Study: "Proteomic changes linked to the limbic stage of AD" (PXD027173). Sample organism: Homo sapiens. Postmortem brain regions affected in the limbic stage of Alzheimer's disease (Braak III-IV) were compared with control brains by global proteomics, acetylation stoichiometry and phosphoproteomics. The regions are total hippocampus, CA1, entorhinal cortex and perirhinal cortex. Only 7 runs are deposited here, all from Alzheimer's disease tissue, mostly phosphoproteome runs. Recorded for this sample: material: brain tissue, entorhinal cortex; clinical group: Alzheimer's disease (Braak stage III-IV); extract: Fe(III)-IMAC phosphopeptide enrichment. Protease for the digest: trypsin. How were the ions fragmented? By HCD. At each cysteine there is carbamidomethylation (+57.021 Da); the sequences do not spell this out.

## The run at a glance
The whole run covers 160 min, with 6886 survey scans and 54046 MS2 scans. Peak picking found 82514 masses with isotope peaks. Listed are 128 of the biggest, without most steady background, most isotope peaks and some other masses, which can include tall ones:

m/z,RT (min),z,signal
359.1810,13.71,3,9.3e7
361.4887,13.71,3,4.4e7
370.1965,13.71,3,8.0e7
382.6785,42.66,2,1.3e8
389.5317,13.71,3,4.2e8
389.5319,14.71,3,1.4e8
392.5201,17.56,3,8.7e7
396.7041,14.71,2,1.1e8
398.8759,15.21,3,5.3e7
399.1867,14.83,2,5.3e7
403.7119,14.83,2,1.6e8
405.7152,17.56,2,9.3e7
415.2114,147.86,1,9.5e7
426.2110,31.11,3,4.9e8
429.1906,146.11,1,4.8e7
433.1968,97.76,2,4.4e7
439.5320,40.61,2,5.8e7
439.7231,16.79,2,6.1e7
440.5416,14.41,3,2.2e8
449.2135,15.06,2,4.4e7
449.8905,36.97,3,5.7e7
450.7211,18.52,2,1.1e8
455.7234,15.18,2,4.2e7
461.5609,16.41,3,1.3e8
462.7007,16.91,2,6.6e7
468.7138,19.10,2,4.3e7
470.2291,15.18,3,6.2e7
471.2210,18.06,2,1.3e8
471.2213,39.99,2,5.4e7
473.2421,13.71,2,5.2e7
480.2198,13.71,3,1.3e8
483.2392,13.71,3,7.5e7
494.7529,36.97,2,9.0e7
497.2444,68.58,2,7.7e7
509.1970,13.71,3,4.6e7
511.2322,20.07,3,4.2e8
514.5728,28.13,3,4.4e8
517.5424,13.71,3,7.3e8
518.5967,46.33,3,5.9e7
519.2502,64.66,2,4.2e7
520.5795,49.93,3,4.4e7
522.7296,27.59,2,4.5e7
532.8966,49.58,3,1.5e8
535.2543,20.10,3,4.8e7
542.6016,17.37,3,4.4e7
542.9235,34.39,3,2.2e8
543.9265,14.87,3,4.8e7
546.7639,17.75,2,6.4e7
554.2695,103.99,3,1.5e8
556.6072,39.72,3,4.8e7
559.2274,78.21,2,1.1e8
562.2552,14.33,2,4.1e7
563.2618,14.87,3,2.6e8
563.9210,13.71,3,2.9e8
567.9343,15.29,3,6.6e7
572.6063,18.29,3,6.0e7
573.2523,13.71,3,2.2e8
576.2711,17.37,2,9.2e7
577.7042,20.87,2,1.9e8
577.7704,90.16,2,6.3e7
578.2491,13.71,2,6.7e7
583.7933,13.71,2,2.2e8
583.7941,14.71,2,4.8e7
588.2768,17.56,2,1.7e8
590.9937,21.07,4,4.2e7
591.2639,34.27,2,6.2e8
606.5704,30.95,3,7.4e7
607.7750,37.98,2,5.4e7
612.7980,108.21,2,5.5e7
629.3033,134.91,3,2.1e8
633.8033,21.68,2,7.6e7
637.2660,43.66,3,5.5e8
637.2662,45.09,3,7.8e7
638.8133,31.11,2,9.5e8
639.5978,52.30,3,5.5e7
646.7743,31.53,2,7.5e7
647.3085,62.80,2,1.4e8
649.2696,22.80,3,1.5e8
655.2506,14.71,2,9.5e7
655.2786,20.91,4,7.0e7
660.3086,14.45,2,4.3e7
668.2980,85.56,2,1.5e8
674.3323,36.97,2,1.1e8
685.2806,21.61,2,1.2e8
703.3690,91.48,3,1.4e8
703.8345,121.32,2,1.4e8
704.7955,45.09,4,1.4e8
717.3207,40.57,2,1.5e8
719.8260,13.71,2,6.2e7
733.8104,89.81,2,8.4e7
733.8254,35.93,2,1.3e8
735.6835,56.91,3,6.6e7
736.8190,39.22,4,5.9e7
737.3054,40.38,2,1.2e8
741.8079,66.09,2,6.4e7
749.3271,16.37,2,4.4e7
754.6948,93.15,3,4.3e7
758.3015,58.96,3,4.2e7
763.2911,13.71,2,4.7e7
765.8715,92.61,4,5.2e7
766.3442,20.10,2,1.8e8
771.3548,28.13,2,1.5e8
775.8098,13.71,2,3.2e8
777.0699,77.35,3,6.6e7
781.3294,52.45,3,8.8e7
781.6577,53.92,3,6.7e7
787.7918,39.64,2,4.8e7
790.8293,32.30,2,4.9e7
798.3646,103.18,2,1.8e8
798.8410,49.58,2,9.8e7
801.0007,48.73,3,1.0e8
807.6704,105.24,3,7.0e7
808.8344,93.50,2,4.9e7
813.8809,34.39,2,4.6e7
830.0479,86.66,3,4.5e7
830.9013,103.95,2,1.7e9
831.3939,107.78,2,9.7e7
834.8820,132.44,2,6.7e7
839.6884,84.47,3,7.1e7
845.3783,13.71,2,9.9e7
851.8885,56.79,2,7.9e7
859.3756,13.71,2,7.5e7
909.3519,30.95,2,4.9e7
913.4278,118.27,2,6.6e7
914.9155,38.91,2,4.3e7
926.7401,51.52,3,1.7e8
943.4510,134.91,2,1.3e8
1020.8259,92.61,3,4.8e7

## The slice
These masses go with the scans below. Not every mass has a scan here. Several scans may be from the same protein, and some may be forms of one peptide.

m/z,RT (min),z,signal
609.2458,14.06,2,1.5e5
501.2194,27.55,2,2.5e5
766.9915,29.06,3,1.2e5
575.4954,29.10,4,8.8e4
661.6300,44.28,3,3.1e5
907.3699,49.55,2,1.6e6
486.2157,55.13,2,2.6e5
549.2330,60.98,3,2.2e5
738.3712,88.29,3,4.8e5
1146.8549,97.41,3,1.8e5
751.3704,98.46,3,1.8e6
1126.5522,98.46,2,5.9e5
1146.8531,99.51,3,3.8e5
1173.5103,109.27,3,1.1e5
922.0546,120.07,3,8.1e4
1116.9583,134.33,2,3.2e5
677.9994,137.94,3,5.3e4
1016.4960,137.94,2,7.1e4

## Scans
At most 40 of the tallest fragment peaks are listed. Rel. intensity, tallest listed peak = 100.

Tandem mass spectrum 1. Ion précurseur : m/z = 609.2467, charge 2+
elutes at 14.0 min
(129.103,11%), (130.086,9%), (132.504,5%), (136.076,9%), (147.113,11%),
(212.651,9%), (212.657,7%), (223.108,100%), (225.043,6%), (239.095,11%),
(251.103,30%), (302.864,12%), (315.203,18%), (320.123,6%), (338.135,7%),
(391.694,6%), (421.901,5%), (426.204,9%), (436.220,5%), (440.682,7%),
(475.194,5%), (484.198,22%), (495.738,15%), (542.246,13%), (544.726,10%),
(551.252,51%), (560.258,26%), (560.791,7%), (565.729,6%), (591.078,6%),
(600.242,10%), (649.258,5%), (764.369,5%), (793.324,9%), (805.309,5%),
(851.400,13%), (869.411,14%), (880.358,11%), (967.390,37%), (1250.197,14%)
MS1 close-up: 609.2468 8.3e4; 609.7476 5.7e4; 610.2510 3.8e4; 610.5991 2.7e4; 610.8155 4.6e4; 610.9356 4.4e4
Candidate: SYSSSHSS[+79.9663]PAK (more likely than not) / SYSSSHS[+79.9663]SPAK (less likely)
The doubt is over which residue is modified.
Fragment annotation, assuming the first:
y1-H2O	129.103
y1-NH3	130.086
immonium Y	136.076
y1	147.113
a2	223.108
b2	251.103
y3	315.203
b3-H2O	320.123
b3	338.135
y8-H3PO4++	391.694
y8++	440.682
y9-H2O++	475.194
y9++	484.198
p-H3PO4++	560.258
y10++	565.729
p-H2O++	600.242
b6	649.258
y7	793.324
b8-H3PO4	805.309
y9-H3PO4	869.411
y8	880.358
y9	967.390

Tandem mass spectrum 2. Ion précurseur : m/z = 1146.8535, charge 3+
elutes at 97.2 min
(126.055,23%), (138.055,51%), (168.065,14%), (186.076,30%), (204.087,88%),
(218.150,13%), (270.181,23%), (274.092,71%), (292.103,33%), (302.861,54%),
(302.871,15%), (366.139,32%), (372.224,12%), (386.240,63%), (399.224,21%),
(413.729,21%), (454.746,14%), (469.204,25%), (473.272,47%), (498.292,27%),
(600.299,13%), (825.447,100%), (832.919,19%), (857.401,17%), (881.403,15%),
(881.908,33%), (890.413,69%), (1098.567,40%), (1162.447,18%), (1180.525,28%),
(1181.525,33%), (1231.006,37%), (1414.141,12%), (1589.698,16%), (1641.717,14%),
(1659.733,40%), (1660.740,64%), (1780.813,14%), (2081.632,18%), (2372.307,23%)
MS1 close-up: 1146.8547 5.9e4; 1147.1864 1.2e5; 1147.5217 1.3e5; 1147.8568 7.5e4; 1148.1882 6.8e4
Candidate: VGIVEPSSATSGDSDDAAPSGSGTLSST[+79.9663]PPSASPAAK (more likely than not) / VGIVEPSSATSGDSDDAAPSGSGTLS[+79.9663]STPPSASPAAK (less likely) / VGIVEPSSATSGDSDDAAPSGSGTLSS[+79.9663]TPPSASPAAK (less likely)
The doubt is over which residue is modified.
Fragment annotation, assuming the first:
y2	218.150
b3	270.181
y4	386.240
GIVE internal	399.224
y10-H3PO4++	454.746
y5	473.272
b5	498.292
y9	825.447
y19-H2O++	881.403
y19++	890.413
y12	1180.525
y12 isotope	1181.525
y35++	1641.717
b18	1659.733
b18 isotope	1660.740

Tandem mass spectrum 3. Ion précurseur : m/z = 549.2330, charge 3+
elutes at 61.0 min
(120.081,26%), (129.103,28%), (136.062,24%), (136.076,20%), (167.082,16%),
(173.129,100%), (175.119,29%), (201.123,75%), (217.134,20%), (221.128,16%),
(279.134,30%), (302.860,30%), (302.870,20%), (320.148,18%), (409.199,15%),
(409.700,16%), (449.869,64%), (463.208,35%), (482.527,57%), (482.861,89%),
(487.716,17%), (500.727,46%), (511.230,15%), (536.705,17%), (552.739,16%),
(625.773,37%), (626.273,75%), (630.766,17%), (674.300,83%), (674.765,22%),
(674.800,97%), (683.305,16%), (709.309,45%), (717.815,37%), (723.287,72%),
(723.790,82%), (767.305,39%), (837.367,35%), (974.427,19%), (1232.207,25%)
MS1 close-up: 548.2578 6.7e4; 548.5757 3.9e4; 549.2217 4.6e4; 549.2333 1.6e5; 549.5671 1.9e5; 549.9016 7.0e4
Candidate: ISPFEHQT[+79.9663]YCQR (almost certain)
Fragment annotation:
immonium F	120.081
immonium Y	136.076
a2	173.129
y1	175.119
b2	201.123
y3	463.208
y10+++	482.527
y10+++ isotope	482.861
y7-H3PO4++	487.716
PFEH internal	511.230
y7++	536.705
y9-H3PO4++	625.773
y4	626.273
y10-H3PO4++	674.300
y9++	674.765
y10-H3PO4++ isotope	674.800
y5-H3PO4	709.309
y11-H3PO4++	717.815
y10++	723.287
y10++ isotope	723.790
y6-H3PO4	837.367
y7-H3PO4	974.427

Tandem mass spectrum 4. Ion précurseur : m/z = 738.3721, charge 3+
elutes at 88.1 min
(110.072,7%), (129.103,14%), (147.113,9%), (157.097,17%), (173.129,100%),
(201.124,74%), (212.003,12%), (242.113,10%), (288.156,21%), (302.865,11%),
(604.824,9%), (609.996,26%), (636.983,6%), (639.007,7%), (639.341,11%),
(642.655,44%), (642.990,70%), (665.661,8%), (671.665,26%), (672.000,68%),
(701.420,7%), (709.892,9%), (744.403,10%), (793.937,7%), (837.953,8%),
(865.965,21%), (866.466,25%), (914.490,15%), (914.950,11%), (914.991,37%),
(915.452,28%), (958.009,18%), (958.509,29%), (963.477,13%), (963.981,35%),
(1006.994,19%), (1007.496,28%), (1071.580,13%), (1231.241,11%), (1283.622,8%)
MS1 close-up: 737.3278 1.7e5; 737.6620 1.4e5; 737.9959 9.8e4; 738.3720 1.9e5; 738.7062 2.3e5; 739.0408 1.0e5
Candidate: TVSPGSVS[+79.9663]PIHGQGQVVENLK (almost certain)
Fragment annotation:
immonium H	110.072
y1-H2O	129.103
y1	147.113
a2	173.129
b2	201.124
SPG internal	242.113
b3	288.156
y11++	604.824
y18+++	642.655
y18+++ isotope	642.990
y19+++	671.665
y6	701.420
y13++	709.892
y14-H3PO4++	744.403
y15-H3PO4++	793.937
y17-H3PO4++	865.965
y17-H3PO4++ isotope	866.466
y18-H3PO4++	914.490
y17++	914.950
y19-H3PO4++	958.009
y19-H3PO4++ isotope	958.509
y18++	963.477
y19++	1006.994
y19++ isotope	1007.496
y10	1071.580

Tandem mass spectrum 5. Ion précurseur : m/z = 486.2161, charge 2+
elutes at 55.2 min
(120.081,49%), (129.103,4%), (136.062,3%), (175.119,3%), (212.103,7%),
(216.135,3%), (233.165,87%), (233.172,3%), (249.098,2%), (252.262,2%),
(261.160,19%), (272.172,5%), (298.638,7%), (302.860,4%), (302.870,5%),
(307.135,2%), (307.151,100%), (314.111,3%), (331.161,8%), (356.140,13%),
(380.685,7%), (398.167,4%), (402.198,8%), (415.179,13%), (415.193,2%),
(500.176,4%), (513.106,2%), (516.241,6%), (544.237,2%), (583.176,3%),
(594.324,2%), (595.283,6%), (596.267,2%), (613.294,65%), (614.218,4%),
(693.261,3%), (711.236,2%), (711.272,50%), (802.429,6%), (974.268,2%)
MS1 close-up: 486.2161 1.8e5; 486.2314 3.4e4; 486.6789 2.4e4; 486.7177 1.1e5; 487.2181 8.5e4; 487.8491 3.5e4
Candidate: LFPNADS[+79.9663]K (almost certain)
Fragment annotation:
immonium F	120.081
y1-H2O	129.103
PN internal	212.103
y2-H3PO4	216.135
a2	233.165
b2	261.160
y6-H3PO4++	307.151
y2	314.111
y3-H3PO4	331.161
y6++	356.140
y7-H3PO4++	380.685
PNAD internal	398.167
y4-H3PO4	402.198
y4	500.176
y5-H3PO4	516.241
y6-H3PO4	613.294
y5	614.218
y6-H2O	693.261
y6	711.272

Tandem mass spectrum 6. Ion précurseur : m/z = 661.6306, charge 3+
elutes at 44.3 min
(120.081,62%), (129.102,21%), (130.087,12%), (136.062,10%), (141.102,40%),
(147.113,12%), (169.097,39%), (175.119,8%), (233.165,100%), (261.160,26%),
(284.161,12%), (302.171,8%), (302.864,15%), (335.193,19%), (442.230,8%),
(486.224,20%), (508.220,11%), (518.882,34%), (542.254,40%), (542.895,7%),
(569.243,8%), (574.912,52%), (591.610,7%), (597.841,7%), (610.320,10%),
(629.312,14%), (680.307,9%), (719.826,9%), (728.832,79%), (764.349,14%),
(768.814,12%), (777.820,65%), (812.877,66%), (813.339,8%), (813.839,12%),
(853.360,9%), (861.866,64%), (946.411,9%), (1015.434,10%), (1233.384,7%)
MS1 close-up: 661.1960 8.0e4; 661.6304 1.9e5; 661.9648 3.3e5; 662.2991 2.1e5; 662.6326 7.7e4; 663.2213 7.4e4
Candidate: LFPAPSEKS[+79.9663]HEETDSTK (highly likely) / LFPAPSEKSHEET[+79.9663]DSTK (less likely)
The doubt is over which residue is modified.
Fragment annotation, assuming the first:
immonium F	120.081
y1-H2O	129.102
y1-NH3	130.087
PA-CO internal	141.102
y1	147.113
PA internal	169.097
a2	233.165
b2	261.160
y3	335.193
PSEK internal	442.230
y9-H3PO4++	508.220
y15+++	574.912
PAPSEK internal	610.320
y6	680.307
y13-H3PO4++	728.832
y14-H3PO4++	764.349
y13-H2O++	768.814
y13++	777.820
y15-H3PO4++	812.877
y14++	813.339
y14++ isotope	813.839
y15-NH3++	853.360
y15++	861.866
y8	946.411
y9-H3PO4	1015.434

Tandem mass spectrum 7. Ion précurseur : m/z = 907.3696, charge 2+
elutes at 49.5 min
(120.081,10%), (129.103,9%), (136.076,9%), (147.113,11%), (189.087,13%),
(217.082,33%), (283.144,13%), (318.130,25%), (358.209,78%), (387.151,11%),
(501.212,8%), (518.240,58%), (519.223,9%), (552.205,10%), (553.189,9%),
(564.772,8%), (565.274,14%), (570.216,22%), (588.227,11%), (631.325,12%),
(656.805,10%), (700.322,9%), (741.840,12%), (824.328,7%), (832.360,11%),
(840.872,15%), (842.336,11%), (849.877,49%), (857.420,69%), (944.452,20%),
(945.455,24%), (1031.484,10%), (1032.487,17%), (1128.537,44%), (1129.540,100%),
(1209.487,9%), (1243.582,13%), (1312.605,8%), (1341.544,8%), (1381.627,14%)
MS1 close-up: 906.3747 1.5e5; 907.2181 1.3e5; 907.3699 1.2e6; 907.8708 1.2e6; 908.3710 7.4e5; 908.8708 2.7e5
Candidate: SETS[+79.9663]SNPSSPEICPNK (about even) / SETSS[+79.9663]NPSSPEICPNK (about even)
The doubt is over which residue is modified.
Fragment annotation, assuming the first:
y1-H2O	129.103
y1	147.113
a2	189.087
b2	217.082
b3	318.130
y3	358.209
b4-H3PO4	387.151
y4-NH3	501.212
y4	518.240
y10++	564.772
b6-H3PO4	588.227
y5	631.325
y7	857.420
y8	944.452
y8 isotope	945.455
y9	1031.484
y10	1128.537

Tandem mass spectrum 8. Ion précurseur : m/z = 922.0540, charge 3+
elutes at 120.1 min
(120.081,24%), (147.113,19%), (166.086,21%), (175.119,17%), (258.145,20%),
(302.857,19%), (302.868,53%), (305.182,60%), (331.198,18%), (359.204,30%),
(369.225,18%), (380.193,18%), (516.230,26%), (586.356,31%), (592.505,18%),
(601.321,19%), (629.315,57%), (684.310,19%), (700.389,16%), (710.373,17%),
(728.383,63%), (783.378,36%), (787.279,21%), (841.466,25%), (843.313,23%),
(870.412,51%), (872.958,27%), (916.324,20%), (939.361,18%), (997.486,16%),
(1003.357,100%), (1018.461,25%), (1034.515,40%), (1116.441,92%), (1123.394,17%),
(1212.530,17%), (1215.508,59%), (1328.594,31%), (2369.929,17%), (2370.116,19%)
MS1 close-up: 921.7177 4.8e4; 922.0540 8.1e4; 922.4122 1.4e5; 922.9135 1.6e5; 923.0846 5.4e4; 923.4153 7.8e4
Candidate: none found

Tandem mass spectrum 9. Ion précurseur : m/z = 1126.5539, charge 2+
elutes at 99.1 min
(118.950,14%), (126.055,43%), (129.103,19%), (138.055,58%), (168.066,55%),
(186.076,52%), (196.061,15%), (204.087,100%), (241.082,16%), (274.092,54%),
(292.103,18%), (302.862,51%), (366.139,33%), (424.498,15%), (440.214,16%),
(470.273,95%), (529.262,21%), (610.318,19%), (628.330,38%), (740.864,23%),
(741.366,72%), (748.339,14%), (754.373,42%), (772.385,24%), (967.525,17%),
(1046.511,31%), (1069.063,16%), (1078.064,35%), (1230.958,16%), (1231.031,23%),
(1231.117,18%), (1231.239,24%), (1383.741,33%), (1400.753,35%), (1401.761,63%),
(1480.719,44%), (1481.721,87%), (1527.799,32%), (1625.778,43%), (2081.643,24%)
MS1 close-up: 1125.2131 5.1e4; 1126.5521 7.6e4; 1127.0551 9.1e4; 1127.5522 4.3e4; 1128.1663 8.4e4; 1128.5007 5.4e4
Candidate: GSLAEAVGSPPPAATPTPT[+79.9663]PPTR (about even) / GSLAEAVGSPPPAAT[+79.9663]PTPTPPTR (less likely) / GSLAEAVGSPPPAATPT[+79.9663]PTPPTR (less likely)
The doubt is over which residue is modified.
Fragment annotation, assuming the first:
b5-H2O	440.214
y4	470.273
b6	529.262
b7-H2O	610.318
b7	628.330
y14++	740.864
y6	748.339
b9-H2O	754.373
b9	772.385
y14	1480.719

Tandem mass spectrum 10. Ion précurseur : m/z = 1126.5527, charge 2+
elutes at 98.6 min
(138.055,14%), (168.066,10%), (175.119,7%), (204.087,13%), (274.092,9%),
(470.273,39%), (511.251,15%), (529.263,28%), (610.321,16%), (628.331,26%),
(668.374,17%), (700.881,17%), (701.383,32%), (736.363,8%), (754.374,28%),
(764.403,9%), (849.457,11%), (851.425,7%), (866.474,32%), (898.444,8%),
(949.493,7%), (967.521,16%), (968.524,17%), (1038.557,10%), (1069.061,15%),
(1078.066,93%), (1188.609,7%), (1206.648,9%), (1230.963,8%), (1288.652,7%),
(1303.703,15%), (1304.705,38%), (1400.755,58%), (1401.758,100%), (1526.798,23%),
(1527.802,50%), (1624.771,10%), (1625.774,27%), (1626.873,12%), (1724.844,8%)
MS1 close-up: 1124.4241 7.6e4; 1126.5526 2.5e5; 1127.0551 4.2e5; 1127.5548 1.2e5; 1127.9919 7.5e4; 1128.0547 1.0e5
Candidate: GSLAEAVGS[+79.9663]PPPAATPTPTPPTR (almost certain)
Fragment annotation:
y1	175.119
y4	470.273
b6-H2O	511.251
b6	529.263
b7-H2O	610.321
b7	628.331
y6	668.374
y14++	700.881
b9-H3PO4	754.374
b10-H3PO4	851.425
y8	866.474
y9	967.521
y9 isotope	968.524
y10	1038.557
y12	1206.648
b15-H3PO4	1288.652
y13	1303.703
y14	1400.755
y16-H3PO4	1526.798
y16	1624.771

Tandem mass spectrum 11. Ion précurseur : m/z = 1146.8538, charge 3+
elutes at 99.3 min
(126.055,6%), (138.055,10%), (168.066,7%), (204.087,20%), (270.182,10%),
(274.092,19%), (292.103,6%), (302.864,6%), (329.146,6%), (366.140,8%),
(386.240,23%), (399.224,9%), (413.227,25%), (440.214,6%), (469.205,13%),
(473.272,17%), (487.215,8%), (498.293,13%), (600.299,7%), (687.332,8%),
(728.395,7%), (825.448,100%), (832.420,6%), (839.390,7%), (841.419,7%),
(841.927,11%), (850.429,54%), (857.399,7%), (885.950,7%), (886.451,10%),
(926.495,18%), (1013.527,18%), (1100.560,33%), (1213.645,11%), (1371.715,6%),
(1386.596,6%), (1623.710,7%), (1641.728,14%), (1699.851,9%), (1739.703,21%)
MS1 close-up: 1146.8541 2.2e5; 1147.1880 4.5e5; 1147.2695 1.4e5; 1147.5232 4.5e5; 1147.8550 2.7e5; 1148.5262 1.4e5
Candidate: VGIVEPSS[+79.9663]ATSGDSDDAAPSGSGTLSSTPPSASPAAK (less likely) / VGIVEPSSATS[+79.9663]GDSDDAAPSGSGTLSSTPPSASPAAK (less likely) / VGIVEPSSATSGDS[+79.9663]DDAAPSGSGTLSSTPPSASPAAK (less likely) / VGIVEPS[+79.9663]SATSGDSDDAAPSGSGTLSSTPPSASPAAK (less likely)
The doubt is over which residue is modified.
Fragment annotation, assuming the first:
b3	270.182
PSGS internal	329.146
y4	386.240
GIVE internal	399.224
y9++	413.227
PPSAS internal	440.214
y5	473.272
PSGSGT internal	487.215
b5	498.293
y8	728.395
y9	825.448
y19-H2O++	841.419
y19-H2O++ isotope	841.927
y19++	850.429
y20++	885.950
y20++ isotope	886.451
y10	926.495
y11	1013.527
y12	1100.560
y13	1213.645
y15	1371.715
y35++	1641.728
y19	1699.851
b18	1739.703

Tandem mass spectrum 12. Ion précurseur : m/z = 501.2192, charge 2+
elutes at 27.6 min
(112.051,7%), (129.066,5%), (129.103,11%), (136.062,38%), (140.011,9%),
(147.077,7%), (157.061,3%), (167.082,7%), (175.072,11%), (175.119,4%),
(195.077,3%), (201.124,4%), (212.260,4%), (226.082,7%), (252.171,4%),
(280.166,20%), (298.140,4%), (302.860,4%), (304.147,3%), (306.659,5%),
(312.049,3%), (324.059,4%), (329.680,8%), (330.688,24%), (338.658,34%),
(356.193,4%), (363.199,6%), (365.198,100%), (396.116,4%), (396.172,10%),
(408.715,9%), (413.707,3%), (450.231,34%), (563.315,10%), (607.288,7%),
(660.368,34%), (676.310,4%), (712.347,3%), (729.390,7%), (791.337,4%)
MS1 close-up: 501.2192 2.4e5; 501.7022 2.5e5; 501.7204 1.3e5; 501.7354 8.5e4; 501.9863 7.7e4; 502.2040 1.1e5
Candidate: SSS[+79.9663]PLSSTR (almost certain)
Fragment annotation:
a2	147.077
b2-H2O	157.061
b2	175.072
y1	175.119
LS internal	201.124
b3-H2O	324.059
y6++	330.688
y3	363.199
y7-H3PO4++	365.198
y8-H3PO4++	408.715
y4	450.231
y5	563.315
y6	660.368
y7-H3PO4	729.390

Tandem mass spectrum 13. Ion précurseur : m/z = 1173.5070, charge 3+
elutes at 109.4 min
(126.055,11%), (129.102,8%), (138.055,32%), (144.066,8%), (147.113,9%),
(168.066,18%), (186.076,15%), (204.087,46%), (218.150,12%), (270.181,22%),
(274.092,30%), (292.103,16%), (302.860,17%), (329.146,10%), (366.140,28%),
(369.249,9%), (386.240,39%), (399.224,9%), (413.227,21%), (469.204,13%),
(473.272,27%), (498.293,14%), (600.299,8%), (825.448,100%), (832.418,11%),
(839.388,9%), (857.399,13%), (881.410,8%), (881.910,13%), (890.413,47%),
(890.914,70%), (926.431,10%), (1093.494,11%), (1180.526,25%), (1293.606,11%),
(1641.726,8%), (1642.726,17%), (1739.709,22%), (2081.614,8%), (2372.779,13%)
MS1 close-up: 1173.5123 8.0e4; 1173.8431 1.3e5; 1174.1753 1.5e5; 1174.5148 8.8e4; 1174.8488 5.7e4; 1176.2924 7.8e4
Candidate: VGIVEPSS[+79.9663]ATSGDSDDAAPSGSGTLSST[+79.9663]PPSASPAAK (less likely) / VGIVEPS[+79.9663]SATSGDSDDAAPSGSGTLSST[+79.9663]PPSASPAAK (less likely) / VGIVEPSSATS[+79.9663]GDSDDAAPSGSGTLSST[+79.9663]PPSASPAAK (less likely) / VGIVEPSSATSGDS[+79.9663]DDAAPSGSGTLSST[+79.9663]PPSASPAAK (less likely)
The doubt is over which residue is modified.
Fragment annotation, assuming the first:
a2	129.102
y1	147.113
y2	218.150
b3	270.181
PSGS internal	329.146
b4	369.249
y4	386.240
GIVE internal	399.224
y9++	413.227
y5	473.272
b5	498.293
y9	825.448
y19-H2O++	881.410
y19-H2O++ isotope	881.910
y19++	890.413
y19++ isotope	890.914
y11	1093.494
y12	1180.526
y13	1293.606
b18-H3PO4	1641.726
b18	1739.709

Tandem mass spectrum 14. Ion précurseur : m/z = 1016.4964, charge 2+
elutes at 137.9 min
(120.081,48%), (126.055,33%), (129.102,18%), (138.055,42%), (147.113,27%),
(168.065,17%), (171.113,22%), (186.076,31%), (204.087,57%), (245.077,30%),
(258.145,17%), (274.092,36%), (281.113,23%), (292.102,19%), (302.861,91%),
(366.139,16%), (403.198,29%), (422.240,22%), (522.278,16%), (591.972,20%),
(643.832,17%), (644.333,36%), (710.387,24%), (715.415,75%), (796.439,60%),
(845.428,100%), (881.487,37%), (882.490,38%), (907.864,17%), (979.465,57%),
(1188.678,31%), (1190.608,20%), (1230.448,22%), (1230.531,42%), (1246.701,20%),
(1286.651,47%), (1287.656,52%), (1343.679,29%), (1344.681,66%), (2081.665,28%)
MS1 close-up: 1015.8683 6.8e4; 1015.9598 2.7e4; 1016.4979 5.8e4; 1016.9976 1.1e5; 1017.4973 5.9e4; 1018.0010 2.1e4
Candidate: EDVPTFGPPLPS[+79.9663]PPVFQK (highly likely)
Fragment annotation:
immonium F	120.081
y1-H2O	129.102
y1	147.113
b2	245.077
y2-NH3	258.145
PTFG internal	403.198
y3	422.240
y11++	643.832
y6	715.415
y8-H3PO4	881.487
y8-H3PO4 isotope	882.490
y8	979.465
y11-H3PO4	1188.678
y11	1286.651
y11 isotope	1287.656
y12	1343.679

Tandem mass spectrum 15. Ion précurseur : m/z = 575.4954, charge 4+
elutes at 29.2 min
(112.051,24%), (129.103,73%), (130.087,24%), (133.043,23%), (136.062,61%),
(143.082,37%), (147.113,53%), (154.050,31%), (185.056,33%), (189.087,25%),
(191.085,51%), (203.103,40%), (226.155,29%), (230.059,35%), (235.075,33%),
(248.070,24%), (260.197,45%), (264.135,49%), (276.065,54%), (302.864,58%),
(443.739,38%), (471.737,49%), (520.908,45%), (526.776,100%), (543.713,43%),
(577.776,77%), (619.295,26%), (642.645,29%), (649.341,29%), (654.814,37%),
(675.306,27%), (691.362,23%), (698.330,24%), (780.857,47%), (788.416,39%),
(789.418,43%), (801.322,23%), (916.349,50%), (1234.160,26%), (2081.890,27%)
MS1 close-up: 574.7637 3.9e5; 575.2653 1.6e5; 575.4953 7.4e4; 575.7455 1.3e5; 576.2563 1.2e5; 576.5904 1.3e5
Candidate: CDSTSSTPKT[+79.9663]PDGGHSSQEIK (highly likely)
Fragment annotation:
y1-H2O	129.103
y1-NH3	130.087
a1	133.043
y1	147.113
a2	248.070
y2	260.197
b2	276.065
y9++	471.737
y14+++	520.908
y11++	577.776
y12-H3PO4++	619.295
y19+++	675.306
y6	691.362
y14++	780.857

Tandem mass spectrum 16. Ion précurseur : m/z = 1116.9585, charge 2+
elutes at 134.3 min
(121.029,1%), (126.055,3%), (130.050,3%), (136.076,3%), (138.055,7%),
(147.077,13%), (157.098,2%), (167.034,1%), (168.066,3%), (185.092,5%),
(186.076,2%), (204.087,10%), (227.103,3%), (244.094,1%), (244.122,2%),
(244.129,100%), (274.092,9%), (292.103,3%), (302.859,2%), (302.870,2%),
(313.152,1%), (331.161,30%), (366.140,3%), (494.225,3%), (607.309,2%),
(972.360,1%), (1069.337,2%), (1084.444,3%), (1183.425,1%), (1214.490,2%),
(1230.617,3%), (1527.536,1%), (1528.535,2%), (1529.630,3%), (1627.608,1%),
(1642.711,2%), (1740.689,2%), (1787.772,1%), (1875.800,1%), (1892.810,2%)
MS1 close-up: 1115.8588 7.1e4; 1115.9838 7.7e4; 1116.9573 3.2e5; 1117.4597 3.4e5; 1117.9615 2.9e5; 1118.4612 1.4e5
Candidate: LENEGS[+79.9663]DEDIETDVLYSPQ (highly likely)
Fragment annotation:
y1-NH3	130.050
immonium Y	136.076
y1	147.077
SP-CO internal	157.098
SP internal	185.092
y2-NH3	227.103
EN internal	244.094
y2	244.129
y3-H2O	313.152
y3	331.161
y4	494.225
y5	607.309
b9	1069.337
b10-H3PO4	1084.444
b13	1527.536
b13 isotope	1528.535
y17-H3PO4	1892.810

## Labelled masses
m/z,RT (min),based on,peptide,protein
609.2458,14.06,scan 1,SYSSSHSS[+79.9663]PAK (site uncertain),PEAK1
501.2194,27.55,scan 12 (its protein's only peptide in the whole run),SSS[+79.9663]PLSSTR,ENDOD1 (rests on one peptide)
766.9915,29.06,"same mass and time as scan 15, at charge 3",CDSTSSTPKT[+79.9663]PDGGHSSQEIK,RAP1GAP2
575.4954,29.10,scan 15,CDSTSSTPKT[+79.9663]PDGGHSSQEIK,RAP1GAP2
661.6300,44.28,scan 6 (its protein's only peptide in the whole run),LFPAPSEKS[+79.9663]HEETDSTK (site uncertain),SCG3 (rests on one peptide)
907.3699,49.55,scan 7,SETS[+79.9663]SNPSSPEICPNK (site uncertain),RAP1GAP2
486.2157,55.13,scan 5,LFPNADS[+79.9663]K,MAPK1
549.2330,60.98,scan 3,ISPFEHQT[+79.9663]YCQR,MAPK1 (or a close relative)
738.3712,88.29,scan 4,TVSPGSVS[+79.9663]PIHGQGQVVENLK,ITSN2
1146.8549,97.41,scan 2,VGIVEPSSATSGDSDDAAPSGSGTLSST[+79.9663]PPSASPAAK (site uncertain),PACS2
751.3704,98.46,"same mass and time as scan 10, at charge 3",GSLAEAVGS[+79.9663]PPPAATPTPTPPTR,EPN1
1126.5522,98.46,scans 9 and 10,GSLAEAVGS[+79.9663]PPPAATPTPTPPTR,EPN1
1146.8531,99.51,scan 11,VGIVEPSS[+79.9663]ATSGDSDDAAPSGSGTLSSTPPSASPAAK (only a guess),"PACS2, if the peptide is right"
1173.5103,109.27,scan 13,VGIVEPSS[+79.9663]ATSGDSDDAAPSGSGTLSST[+79.9663]PPSASPAAK (only a guess),"PACS2, if the peptide is right"
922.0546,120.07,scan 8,not assigned,-
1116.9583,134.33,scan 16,LENEGS[+79.9663]DEDIETDVLYSPQ,OGA
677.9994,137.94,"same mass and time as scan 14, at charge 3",EDVPTFGPPLPS[+79.9663]PPVFQK,RAP1GAP2
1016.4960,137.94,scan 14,EDVPTFGPPLPS[+79.9663]PPVFQK,RAP1GAP2

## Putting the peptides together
- Scans 3 and 5: 2 peptides of Mitogen-activated protein kinase 1 (MAPK1, P28482). These scans cover residues 56-67 and 278-285 of its 360 residues. 1 of the peptides could also come from a close relative.
- Scans 7, 14 and 15: 3 peptides of Rap1 GTPase-activating protein 2 (RAP1GAP2, Q684P5). These scans cover residues 407-424 and 584-620 of its 730 residues.